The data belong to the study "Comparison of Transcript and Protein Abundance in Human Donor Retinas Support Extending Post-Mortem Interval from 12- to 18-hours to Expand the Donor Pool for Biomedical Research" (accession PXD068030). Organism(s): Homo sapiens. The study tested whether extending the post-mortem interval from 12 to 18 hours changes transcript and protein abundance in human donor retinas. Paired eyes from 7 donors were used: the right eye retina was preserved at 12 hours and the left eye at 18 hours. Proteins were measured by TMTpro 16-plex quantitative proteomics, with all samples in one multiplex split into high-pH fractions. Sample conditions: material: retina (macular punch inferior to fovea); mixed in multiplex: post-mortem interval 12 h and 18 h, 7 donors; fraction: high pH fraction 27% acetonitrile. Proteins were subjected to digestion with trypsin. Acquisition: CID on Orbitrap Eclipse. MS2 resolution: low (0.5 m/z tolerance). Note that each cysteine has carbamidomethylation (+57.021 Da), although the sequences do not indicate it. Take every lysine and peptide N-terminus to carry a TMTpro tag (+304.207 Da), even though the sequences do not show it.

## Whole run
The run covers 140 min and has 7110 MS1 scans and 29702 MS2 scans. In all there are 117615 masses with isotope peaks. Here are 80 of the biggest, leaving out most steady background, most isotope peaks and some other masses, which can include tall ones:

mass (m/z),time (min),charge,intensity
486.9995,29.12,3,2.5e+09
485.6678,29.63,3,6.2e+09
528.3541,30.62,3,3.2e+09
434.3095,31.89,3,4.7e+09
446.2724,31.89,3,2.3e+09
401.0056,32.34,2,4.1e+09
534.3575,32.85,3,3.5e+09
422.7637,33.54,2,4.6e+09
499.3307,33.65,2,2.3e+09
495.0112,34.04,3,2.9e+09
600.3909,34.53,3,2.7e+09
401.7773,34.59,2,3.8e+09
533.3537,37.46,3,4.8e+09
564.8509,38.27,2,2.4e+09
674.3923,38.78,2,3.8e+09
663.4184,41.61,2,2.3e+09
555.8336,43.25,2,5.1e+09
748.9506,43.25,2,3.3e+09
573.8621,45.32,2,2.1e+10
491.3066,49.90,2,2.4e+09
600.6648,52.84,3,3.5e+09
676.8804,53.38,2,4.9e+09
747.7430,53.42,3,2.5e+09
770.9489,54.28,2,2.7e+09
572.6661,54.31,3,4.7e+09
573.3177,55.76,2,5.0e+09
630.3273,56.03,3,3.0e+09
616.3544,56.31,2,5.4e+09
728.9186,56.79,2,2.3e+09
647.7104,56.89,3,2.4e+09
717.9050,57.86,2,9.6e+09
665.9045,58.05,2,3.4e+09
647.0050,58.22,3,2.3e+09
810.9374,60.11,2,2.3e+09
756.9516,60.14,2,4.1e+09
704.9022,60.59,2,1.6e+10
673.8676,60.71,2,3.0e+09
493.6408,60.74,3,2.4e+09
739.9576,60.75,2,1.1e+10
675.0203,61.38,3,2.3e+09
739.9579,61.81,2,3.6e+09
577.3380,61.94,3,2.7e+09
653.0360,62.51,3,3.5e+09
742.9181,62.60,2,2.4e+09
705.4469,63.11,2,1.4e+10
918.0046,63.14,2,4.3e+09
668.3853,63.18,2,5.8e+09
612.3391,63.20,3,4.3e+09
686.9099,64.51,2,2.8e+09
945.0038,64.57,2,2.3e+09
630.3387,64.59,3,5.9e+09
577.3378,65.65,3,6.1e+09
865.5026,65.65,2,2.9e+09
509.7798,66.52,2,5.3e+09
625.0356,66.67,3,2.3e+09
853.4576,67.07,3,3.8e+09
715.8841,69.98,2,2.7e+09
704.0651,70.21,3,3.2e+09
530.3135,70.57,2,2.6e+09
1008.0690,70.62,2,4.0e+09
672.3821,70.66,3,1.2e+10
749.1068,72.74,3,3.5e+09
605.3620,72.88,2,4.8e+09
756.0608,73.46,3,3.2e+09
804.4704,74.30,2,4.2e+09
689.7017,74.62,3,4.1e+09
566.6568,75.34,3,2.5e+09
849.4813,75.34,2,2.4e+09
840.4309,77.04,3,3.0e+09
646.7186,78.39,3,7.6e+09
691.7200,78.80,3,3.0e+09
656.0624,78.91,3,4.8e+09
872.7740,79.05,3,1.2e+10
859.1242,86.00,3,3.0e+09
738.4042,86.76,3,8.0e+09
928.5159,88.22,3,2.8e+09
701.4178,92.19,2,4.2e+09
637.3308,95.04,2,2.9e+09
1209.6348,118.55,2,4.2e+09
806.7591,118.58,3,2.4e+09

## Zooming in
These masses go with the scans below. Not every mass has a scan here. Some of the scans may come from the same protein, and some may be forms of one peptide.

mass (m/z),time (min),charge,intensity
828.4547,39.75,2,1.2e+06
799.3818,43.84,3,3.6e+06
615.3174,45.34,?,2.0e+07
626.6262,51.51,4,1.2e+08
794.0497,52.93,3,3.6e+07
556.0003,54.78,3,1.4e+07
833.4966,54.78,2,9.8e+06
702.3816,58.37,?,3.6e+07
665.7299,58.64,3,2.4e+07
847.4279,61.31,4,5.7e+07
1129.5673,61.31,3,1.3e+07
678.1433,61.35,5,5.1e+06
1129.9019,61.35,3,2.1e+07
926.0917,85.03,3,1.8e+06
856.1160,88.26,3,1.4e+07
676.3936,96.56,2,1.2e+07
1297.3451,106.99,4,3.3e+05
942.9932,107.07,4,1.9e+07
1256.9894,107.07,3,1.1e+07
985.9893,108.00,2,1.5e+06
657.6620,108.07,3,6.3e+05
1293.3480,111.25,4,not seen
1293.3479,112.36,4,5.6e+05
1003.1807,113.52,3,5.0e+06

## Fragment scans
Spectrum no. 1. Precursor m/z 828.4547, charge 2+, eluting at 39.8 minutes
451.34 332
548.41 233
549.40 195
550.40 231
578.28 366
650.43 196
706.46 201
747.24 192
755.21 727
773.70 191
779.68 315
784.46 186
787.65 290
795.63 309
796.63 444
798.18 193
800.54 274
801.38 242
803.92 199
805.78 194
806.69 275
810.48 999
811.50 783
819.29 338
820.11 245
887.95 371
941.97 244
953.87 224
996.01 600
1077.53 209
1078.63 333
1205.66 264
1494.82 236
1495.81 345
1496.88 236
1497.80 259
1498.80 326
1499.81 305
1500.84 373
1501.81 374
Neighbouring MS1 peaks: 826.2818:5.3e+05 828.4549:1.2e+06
Sequence: GTDQNWAQK
Reliability: 99%
From: Unconventional myosin-Vb (MYO5B, Q9ULV0)
Peak labels:
451.34	y1+
550.40	a3+
578.28	b3+
650.43	y3+
706.46	b4+
819.29	parent-H2O++
1077.53	b7+
1078.63	y6+
1205.66	b8+

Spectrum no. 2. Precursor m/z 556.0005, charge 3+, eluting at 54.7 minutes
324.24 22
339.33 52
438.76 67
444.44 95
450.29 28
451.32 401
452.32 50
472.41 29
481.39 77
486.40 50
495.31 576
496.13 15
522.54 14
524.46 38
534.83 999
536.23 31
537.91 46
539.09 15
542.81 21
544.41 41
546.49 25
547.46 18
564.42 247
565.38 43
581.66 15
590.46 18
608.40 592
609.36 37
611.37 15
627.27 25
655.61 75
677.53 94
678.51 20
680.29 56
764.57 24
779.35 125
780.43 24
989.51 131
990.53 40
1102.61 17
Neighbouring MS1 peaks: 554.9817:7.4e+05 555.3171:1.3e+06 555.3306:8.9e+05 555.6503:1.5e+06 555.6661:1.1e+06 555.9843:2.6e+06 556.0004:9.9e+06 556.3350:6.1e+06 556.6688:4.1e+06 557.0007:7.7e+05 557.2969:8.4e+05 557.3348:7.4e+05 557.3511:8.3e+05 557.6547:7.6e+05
Sequence: QGCEPILIK
Reliability: 99%
From: Secreted frizzled-related protein 3 (FRZB, Q92765)
Peak labels:
339.33	y3++
438.76	b5++
444.44	y5++
451.32	y1+
452.32	y1+ iso1
486.40	b6-H2O++
495.31	b6++
542.81	b7-H2O++
546.49	y2-H2O+
564.42	y2+
565.38	y2+ iso1
608.40	b8++
677.53	y3+
678.51	y3+ iso1
779.35	b4+
780.43	b4+ iso1
989.51	b6+
990.53	b6+ iso1
1102.61	b7+

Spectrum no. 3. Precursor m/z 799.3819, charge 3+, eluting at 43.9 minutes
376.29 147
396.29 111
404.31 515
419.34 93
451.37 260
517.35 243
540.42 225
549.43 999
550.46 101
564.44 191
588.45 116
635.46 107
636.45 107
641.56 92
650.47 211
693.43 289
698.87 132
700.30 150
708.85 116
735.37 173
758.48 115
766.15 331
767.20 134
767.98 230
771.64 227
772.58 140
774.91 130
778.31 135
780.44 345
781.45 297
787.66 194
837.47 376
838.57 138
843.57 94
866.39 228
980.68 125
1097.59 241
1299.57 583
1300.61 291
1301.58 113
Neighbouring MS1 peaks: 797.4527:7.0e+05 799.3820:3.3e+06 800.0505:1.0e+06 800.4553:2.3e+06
Sequence: MGGGGAMNM[+15.9949]GDPYGSGGQK
Reliability: 98%
From: Splicing factor, proline- and glutamine-rich (SFPQ, P23246)
Peak labels:
419.34	y6++
451.37	y1+
549.43	y8++
564.44	b9++
635.46	y10++
650.47	b11++
693.43	y4+
698.87	b12++
708.85	y11++
735.37	b6+
766.15	y12++
780.44	y5+
837.47	y6+
838.57	y6+ iso1
843.57	b15-H2O++
866.39	b7+
1097.59	y8+
1299.57	b11+
1300.61	b11+ iso1

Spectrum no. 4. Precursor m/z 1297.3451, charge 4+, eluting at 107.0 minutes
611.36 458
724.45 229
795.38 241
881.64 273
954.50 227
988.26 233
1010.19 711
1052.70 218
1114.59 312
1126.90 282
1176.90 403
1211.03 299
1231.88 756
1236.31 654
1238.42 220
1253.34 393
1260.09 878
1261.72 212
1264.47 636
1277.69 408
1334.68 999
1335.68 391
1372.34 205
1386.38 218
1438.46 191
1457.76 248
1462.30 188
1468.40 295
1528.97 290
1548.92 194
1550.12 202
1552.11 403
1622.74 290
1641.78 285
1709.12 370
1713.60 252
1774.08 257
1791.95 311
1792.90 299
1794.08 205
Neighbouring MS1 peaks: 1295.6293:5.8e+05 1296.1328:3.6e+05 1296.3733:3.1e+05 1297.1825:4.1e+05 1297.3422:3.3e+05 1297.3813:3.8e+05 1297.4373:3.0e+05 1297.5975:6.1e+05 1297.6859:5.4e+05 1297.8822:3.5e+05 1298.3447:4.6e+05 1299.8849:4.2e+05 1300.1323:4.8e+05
Sequence: VYGGCLCYGPPIEN[+0.9840]GFYYDM[+15.9949]YLEEGGVSSNDFSSLEALCK
Reliability: 75%
Lower-ranked matches: VYGGCLCYGPPIENGFYYDM[+15.9949]YLEEGGVSSN[+0.9840]DFSSLEALCK, probability 5%
From: Threonine--tRNA ligase 1, cytoplasmic (TARS1, P26639)
Peak labels, assuming the first:
611.36	y2+
724.45	y3+
795.38	y4+
881.64	y13++
954.50	b6+
988.26	y16++
1052.70	y17++
1114.59	b7+
1277.69	b8+
1334.68	b9+
1335.68	b9+ iso1
1386.38	y22++
1622.74	y25++
1641.78	b12+
1709.12	y27++
1713.60	b27++

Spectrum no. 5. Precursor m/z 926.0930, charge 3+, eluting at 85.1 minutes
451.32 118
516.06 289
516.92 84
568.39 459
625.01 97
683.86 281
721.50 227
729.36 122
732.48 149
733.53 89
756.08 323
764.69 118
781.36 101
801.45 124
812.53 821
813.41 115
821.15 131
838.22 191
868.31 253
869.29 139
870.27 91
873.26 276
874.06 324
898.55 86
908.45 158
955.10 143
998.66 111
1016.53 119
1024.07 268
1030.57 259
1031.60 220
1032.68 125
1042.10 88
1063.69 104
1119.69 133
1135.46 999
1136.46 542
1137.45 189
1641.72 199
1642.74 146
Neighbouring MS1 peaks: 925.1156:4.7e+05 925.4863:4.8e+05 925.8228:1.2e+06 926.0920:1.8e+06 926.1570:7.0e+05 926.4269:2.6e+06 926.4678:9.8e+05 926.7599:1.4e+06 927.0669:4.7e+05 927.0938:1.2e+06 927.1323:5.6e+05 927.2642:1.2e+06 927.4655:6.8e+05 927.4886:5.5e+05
Sequence: M[+15.9949]YSVN[+0.9840]GYTFGSLPGLSMCAEDR
Reliability: 80%
From: Ceruloplasmin (CP, P00450), if the peptide is right
Peak labels:
568.39	y10++
625.01	y11++
721.50	b10++
756.08	b11-H2O++
764.69	b11++
781.36	y6+
801.45	b4+
812.53	b12-H2O++
821.15	y15++ or b12++
868.31	y7+
869.29	y7+ iso1
898.55	b14++
955.10	b15++
998.66	b16++
1135.46	y10+
1641.72	b12+
1642.74	b12+ iso1

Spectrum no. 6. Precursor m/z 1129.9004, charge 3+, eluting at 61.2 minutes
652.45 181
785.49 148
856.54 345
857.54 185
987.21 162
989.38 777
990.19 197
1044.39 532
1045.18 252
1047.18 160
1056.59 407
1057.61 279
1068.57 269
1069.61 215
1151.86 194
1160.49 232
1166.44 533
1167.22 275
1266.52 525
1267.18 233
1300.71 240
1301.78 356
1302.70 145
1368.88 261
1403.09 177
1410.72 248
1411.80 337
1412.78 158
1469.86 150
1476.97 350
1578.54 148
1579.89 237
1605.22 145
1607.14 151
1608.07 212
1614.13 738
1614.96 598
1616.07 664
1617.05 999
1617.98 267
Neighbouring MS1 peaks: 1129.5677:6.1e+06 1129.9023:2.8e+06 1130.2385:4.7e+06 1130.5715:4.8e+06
Sequence: MFTTAPDQVDKEDEDFQESNK via the M+1 peak
Reliability: 25%
Lower-ranked matches: MFTTAPDQ[+0.9840]VDKEDEDFQESNK, probability 20%; MFTTAPDQVDKEDEDFQ[+0.9840]ESNK, probability 15%
From: Ceruloplasmin (CP, P00450), if the peptide is right
Peak labels, assuming the first:
652.45	y3+
785.49	b4+
856.54	b5+
857.54	b5+ iso1
989.38	y11++
1044.39	b13++
1056.59	y6+
1057.61	y6+ iso1
1068.57	b7+
1069.61	b7+ iso1
1160.49	y14++
1166.44	b15++
1266.52	y16++
1300.71	y8+
1301.78	y17++
1410.72	b10+
1411.80	b19++

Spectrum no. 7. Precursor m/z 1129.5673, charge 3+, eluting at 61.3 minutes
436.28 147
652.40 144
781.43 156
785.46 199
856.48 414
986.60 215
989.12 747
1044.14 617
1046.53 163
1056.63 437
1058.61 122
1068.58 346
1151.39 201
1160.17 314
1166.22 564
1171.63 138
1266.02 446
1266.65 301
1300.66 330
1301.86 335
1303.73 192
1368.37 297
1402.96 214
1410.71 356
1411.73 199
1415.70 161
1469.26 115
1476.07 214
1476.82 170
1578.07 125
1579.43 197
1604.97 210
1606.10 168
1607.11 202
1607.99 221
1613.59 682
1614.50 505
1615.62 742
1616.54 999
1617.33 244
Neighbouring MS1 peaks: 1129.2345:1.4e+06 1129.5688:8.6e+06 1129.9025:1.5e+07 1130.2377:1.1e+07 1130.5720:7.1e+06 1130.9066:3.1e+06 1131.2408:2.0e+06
Sequence: MFTTAPDQVDKEDEDFQESNK
Reliability: 99%
From: Ceruloplasmin (CP, P00450)
Peak labels:
436.28	b1+
652.40	y3+
781.43	y4+
785.46	b4+
856.48	b5+
986.60	b12++
989.12	y11++
1044.14	b13++
1046.53	y12++
1056.63	y6+
1068.58	b7+
1160.17	y14++
1166.22	b15++
1171.63	y7+
1266.02	y16++
1300.66	y8+
1301.86	y17++
1303.73	b17++
1368.37	b18++
1402.96	y19++ or b19-H2O++
1410.71	b10+
1415.70	y9+
1476.07	y20++

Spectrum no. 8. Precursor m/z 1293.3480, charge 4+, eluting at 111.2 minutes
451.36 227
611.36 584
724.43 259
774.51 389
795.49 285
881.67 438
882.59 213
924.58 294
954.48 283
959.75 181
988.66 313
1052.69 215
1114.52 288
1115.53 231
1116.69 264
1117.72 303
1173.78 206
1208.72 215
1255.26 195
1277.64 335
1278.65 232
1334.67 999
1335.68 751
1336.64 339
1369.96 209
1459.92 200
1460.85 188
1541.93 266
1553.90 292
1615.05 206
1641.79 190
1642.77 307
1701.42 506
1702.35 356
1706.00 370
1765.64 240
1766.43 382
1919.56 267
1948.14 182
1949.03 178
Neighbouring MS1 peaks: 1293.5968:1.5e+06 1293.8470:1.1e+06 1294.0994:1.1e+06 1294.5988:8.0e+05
Sequence: VYGGCLCYGPPIEN[+0.9840]GFYYDMYLEEGGVSSNDFSSLEALCK
Reliability: 75%
Lower-ranked matches: VYGGCLCYGPPIENGFYYDMYLEEGGVSSN[+0.9840]DFSSLEALCK, probability 10%
From: Threonine--tRNA ligase 1, cytoplasmic (TARS1, P26639)
Peak labels, assuming the first:
451.36	y1+
611.36	y2+
724.43	y3+
795.49	y4+
881.67	y13++
924.58	y5+
954.48	b6+
959.75	y15++
1052.69	y17++
1114.52	b7+
1115.53	b7+ iso1
1173.78	y19++
1208.72	b18++
1255.26	y20++
1277.64	b8+
1278.65	b8+ iso1
1334.67	b9+
1335.68	b9+ iso1
1459.92	y23++
1615.05	y25++
1641.79	b12+
1765.64	y28++

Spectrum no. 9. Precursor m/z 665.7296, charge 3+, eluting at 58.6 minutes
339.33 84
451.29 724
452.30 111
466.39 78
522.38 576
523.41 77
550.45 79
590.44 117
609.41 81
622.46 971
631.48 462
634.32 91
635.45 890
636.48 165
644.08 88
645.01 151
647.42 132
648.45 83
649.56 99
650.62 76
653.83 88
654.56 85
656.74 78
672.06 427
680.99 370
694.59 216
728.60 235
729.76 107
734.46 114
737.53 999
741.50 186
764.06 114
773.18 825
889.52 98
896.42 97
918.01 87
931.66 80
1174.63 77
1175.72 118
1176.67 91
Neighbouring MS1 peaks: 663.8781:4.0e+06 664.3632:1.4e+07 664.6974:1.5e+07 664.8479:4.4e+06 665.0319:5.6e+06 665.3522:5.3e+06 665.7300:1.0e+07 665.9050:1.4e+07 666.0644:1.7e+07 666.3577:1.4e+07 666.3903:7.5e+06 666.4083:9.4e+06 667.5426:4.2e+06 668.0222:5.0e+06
Sequence: GISQGLADNTVIAK
Reliability: 90%
From: Threonine--tRNA ligase 1, cytoplasmic (TARS1, P26639)
Peak labels:
451.29	y1+
452.30	y1+ iso1
466.39	b7++
522.38	y2+
523.41	y2+ iso1
622.46	b10-H2O++
631.48	b10++
635.45	y3+
636.48	y3+ iso1
653.83	y10++
672.06	b11-H2O++
680.99	b11++
728.60	b12-H2O++
734.46	y4+
737.53	b12++
764.06	b13-H2O++
773.18	b13++
931.66	b7+ or y6-H2O+

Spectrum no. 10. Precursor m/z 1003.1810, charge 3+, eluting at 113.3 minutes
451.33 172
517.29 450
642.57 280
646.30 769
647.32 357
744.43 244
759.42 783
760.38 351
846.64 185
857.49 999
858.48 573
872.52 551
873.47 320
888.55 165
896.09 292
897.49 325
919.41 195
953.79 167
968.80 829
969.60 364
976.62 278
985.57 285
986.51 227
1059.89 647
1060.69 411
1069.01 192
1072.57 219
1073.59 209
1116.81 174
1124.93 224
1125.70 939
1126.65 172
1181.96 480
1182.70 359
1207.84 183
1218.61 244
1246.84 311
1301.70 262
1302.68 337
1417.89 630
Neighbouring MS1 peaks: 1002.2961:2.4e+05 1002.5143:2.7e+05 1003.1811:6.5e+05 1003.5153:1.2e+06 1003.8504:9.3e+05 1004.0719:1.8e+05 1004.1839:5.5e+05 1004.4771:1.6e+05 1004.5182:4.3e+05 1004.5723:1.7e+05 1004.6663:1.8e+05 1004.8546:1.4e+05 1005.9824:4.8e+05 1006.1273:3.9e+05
Sequence: EFYLFPTVFDENESLLLEDNIR
Reliability: 90%
From: Ceruloplasmin (CP, P00450)
Peak labels:
517.29	y4+
646.30	y5+
647.32	y5+ iso1
744.43	b3+
759.42	y6+
760.38	y6+ iso1
857.49	b4+
858.48	b4+ iso1
872.52	y7+
873.47	y7+ iso1
953.79	y16++
968.80	b13++
976.62	a5+
985.57	y8+
1069.01	b15++
1072.57	y9+
1124.93	b16++
1181.96	b17++
1301.70	b8+

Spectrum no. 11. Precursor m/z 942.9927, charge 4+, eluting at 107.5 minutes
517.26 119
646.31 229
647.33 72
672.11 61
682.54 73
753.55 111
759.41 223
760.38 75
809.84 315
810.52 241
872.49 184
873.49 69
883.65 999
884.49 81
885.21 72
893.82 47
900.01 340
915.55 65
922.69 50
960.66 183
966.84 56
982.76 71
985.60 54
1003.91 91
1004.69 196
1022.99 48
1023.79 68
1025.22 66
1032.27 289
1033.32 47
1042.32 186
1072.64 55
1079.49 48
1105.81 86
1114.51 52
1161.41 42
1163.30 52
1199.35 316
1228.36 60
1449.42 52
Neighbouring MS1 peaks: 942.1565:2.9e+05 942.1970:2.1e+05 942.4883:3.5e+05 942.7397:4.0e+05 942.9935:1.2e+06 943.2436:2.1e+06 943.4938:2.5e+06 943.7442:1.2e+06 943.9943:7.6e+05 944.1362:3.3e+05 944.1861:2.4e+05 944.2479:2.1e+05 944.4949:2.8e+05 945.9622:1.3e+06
Against scan 10, this peptide measures about 761.42 Da heavier. Recurring here: scan 10's y4+, y5+, y6+, y7+, y8+ and y9+. Moved by the same mass, divided by the ion's charge: that scan's b15++ to 1449.42 (b19++ here).
Sequence: DVDKEFYLFPTVFDENESLLLEDNIR
Reliability: 99%
From: Ceruloplasmin (CP, P00450)
Peak labels:
517.26	y4+
646.31	y5+
647.33	y5+ iso1
672.11	b6++
753.55	b7++
759.41	y6+
760.38	y6+ iso1
809.84	b8++
872.49	y7+
873.49	y7+ iso1
883.65	b9++
982.76	b11++
985.60	y8+
1032.27	b12++
1072.64	y9+
1105.81	b13++
1163.30	b14++
1449.42	b19++

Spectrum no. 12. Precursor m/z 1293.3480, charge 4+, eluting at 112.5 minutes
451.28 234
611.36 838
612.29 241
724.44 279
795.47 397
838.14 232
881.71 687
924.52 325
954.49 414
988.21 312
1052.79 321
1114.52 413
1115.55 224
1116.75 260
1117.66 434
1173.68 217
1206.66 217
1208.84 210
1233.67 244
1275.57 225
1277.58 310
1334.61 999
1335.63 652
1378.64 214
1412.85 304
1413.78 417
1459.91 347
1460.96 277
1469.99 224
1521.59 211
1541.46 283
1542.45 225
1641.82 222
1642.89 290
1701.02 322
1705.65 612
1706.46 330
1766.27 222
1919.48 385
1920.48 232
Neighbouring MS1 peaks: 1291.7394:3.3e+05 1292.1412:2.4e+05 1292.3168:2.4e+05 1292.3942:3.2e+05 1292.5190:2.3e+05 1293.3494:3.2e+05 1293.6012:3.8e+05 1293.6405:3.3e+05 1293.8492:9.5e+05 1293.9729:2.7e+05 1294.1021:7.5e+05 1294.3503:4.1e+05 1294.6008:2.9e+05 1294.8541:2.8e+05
Sequence: VYGGCLCYGPPIEN[+0.9840]GFYYDMYLEEGGVSSNDFSSLEALCK
Reliability: 75%
Lower-ranked matches: VYGGCLCYGPPIENGFYYDMYLEEGGVSSN[+0.9840]DFSSLEALCK, probability 15%
From: Threonine--tRNA ligase 1, cytoplasmic (TARS1, P26639)
Peak labels, assuming the first:
451.28	y1+
611.36	y2+
612.29	y2+ iso1
724.44	y3+
795.47	y4+
838.14	y12++
881.71	y13++
924.52	y5+
954.49	b6+
988.21	y16++
1052.79	y17++
1114.52	b7+
1115.55	b7+ iso1
1173.68	y19++
1208.84	b18++
1277.58	b8+
1334.61	b9+
1335.63	b9+ iso1
1412.85	b21++
1459.91	y23++
1469.99	b22++
1541.46	y24++
1641.82	b12+
1701.02	y27++
1705.65	b27++

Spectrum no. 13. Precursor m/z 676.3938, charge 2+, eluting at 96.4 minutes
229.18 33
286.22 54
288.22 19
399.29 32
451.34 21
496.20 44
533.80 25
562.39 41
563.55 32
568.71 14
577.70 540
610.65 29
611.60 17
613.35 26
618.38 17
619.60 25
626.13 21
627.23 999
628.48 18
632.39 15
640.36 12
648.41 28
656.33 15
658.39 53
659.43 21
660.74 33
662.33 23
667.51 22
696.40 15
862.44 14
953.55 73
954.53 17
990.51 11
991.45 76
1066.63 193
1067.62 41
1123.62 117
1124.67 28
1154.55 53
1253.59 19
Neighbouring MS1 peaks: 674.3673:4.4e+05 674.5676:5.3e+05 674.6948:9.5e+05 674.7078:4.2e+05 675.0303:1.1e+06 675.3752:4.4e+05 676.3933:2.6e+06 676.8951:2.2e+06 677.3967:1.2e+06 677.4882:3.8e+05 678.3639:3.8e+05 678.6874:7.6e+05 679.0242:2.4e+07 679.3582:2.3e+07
Sequence: DLYSGLIGPL
Reliability: 99%
From: Ceruloplasmin (CP, P00450)
Peak labels:
229.18	y2+
286.22	y3+
399.29	y4+
667.51	parent-H2O++
696.40	b3+
953.55	b6+
954.53	b6+ iso1
1066.63	b7+
1067.62	b7+ iso1
1123.62	b8+
1124.67	b8+ iso1

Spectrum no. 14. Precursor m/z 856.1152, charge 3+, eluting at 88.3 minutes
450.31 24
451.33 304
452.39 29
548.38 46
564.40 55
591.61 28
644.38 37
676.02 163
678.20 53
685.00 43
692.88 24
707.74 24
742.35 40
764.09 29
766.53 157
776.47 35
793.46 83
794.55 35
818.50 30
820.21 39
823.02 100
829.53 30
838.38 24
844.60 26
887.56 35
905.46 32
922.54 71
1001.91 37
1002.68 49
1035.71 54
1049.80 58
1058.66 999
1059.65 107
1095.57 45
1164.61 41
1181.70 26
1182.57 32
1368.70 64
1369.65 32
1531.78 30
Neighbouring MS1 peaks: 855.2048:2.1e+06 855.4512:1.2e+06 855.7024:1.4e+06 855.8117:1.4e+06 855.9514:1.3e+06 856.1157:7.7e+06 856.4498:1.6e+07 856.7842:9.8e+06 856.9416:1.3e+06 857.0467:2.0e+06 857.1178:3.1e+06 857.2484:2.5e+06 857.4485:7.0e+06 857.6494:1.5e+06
Sequence: SVVDENFSWYLEDNIK
Reliability: 99%
From: Ceruloplasmin (CP, P00450)
Peak labels:
451.33	y1+
452.39	y1+ iso1
564.40	y2+
676.02	b9-H2O++
685.00	b9++
692.88	y8++
766.53	b10++
776.47	y4-NH3+
793.46	y4+
794.55	y4+ iso1
823.02	b11++
887.56	b12++
905.46	y5-NH3+
922.54	y5+
1001.91	b14++
1035.71	y6+
1058.66	b15++
1095.57	b7+
1164.61	b8-H2O+
1181.70	y7-NH3+
1182.57	b8+
1368.70	b9+
1369.65	b9+ iso1
1531.78	b10+

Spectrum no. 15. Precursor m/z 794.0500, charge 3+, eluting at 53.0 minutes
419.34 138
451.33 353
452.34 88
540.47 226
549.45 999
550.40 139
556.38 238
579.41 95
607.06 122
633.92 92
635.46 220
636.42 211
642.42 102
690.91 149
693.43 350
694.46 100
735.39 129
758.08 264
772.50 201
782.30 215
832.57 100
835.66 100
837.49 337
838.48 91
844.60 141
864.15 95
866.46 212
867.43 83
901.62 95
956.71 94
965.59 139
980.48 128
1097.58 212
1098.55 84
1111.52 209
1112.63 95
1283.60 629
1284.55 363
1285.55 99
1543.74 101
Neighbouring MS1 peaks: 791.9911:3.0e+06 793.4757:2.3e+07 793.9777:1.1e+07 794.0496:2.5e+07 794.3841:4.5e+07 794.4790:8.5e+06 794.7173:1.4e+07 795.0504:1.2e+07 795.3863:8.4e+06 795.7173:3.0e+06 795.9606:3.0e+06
Relative to scan 3, the neutral mass is about 16.00 Da lighter. Shared peaks include that scan's b7+, y1+, y4+, y6+, y6++, y8+, y8++ and y10++. Shifted by that mass, divided by the ion's charge: scan 3's b9++ to 556.38, b11+ to 1283.60, b11++ to 642.42, b12++ to 690.91, y12++ to 758.08.
Sequence: MGGGGAMNMGDPYGSGGQK
Reliability: 99%
From: Splicing factor, proline- and glutamine-rich (SFPQ, P23246)
Peak labels:
419.34	y6++
451.33	y1+
452.34	y1+ iso1
549.45	y8++
556.38	b9++
579.41	y2+
607.06	y9++
635.46	y10++
636.42	y3+
642.42	b11++
690.91	b12++
693.43	y4+
694.46	y4+ iso1
735.39	b6+
758.08	y12++
772.50	b13++
835.66	b15-H2O++
837.49	y6+
844.60	b15++
864.15	b16-H2O++
866.46	b7+
867.43	b7+ iso1
901.62	b17++
956.71	b18-H2O++
965.59	b18++
980.48	b8+
1097.58	y8+
1098.55	y8+ iso1
1111.52	b9+
1112.63	b9+ iso1
1283.60	b11+
1284.55	b11+ iso1
1543.74	b13+

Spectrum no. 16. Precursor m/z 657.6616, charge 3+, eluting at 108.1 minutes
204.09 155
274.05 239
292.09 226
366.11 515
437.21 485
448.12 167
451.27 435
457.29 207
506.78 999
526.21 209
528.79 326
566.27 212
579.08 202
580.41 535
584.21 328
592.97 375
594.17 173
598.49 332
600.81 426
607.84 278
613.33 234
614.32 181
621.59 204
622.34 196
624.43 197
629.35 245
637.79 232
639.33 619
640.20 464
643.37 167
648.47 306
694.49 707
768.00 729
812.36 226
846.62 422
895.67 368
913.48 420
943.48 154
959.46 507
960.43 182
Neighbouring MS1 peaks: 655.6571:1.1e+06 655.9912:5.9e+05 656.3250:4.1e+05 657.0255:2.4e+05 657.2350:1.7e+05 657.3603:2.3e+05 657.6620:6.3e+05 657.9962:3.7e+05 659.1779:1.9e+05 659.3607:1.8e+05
Sequence: GVYSSDVFDIFPGTY
Reliability: 90%
From: Ceruloplasmin (CP, P00450)
Peak labels:
437.21	y4+
457.29	b6++
506.78	b7++
566.27	y5-H2O+
580.41	b8++
584.21	y5+
624.43	b3+
637.79	b9++
694.49	b10++
768.00	b11++
812.36	y7+
895.67	b14++
913.48	b6+
959.46	y8+
960.43	y8+ iso1

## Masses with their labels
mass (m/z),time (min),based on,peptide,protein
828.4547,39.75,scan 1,GTDQNWAQK,MYO5B
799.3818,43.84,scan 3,MGGGGAMNM[+15.9949]GDPYGSGGQK,SFPQ
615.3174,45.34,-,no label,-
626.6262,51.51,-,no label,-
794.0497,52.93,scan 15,MGGGGAMNMGDPYGSGGQK,SFPQ
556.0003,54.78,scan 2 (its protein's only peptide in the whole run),QGCEPILIK,FRZB (rests on one peptide)
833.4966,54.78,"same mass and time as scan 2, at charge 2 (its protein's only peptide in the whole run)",QGCEPILIK,FRZB (rests on one peptide)
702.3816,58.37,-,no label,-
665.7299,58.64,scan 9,GISQGLADNTVIAK,TARS1
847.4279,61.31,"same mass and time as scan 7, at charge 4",MFTTAPDQVDKEDEDFQESNK,CP
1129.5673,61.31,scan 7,MFTTAPDQVDKEDEDFQESNK,CP
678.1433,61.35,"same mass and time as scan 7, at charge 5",MFTTAPDQVDKEDEDFQESNK,CP
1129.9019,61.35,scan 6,MFTTAPDQVDKEDEDFQESNK via the M+1 peak (only a guess),"CP, if the peptide is right"
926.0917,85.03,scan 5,M[+15.9949]YSVN[+0.9840]GYTFGSLPGLSMCAEDR (uncertain),"CP, if the peptide is right"
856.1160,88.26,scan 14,SVVDENFSWYLEDNIK,CP
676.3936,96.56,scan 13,DLYSGLIGPL,CP
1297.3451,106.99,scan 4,VYGGCLCYGPPIEN[+0.9840]GFYYDM[+15.9949]YLEEGGVSSNDFSSLEALCK (site uncertain),TARS1
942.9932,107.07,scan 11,DVDKEFYLFPTVFDENESLLLEDNIR,CP
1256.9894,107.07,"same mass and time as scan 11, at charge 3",DVDKEFYLFPTVFDENESLLLEDNIR,CP
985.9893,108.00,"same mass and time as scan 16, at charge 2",GVYSSDVFDIFPGTY,CP
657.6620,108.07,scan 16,GVYSSDVFDIFPGTY,CP
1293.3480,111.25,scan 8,VYGGCLCYGPPIEN[+0.9840]GFYYDMYLEEGGVSSNDFSSLEALCK (uncertain),TARS1
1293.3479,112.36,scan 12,VYGGCLCYGPPIEN[+0.9840]GFYYDMYLEEGGVSSNDFSSLEALCK (uncertain),TARS1
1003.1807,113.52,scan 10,EFYLFPTVFDENESLLLEDNIR,CP

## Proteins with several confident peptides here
- Scans 4, 8, 9 and 12: 2 peptides of Threonine--tRNA ligase 1, cytoplasmic (TARS1, P26639). These scans cover residues 108-121 and 168-207 of its 723 residues.
- Scans 7, 10, 11, 13, 14 and 16: 6 peptides of Ceruloplasmin (CP, P00450). These scans cover residues 222-237, 573-619, 888-897 and 1009-1023 of its 1065 residues. Scans 5 and 6 may belong here too.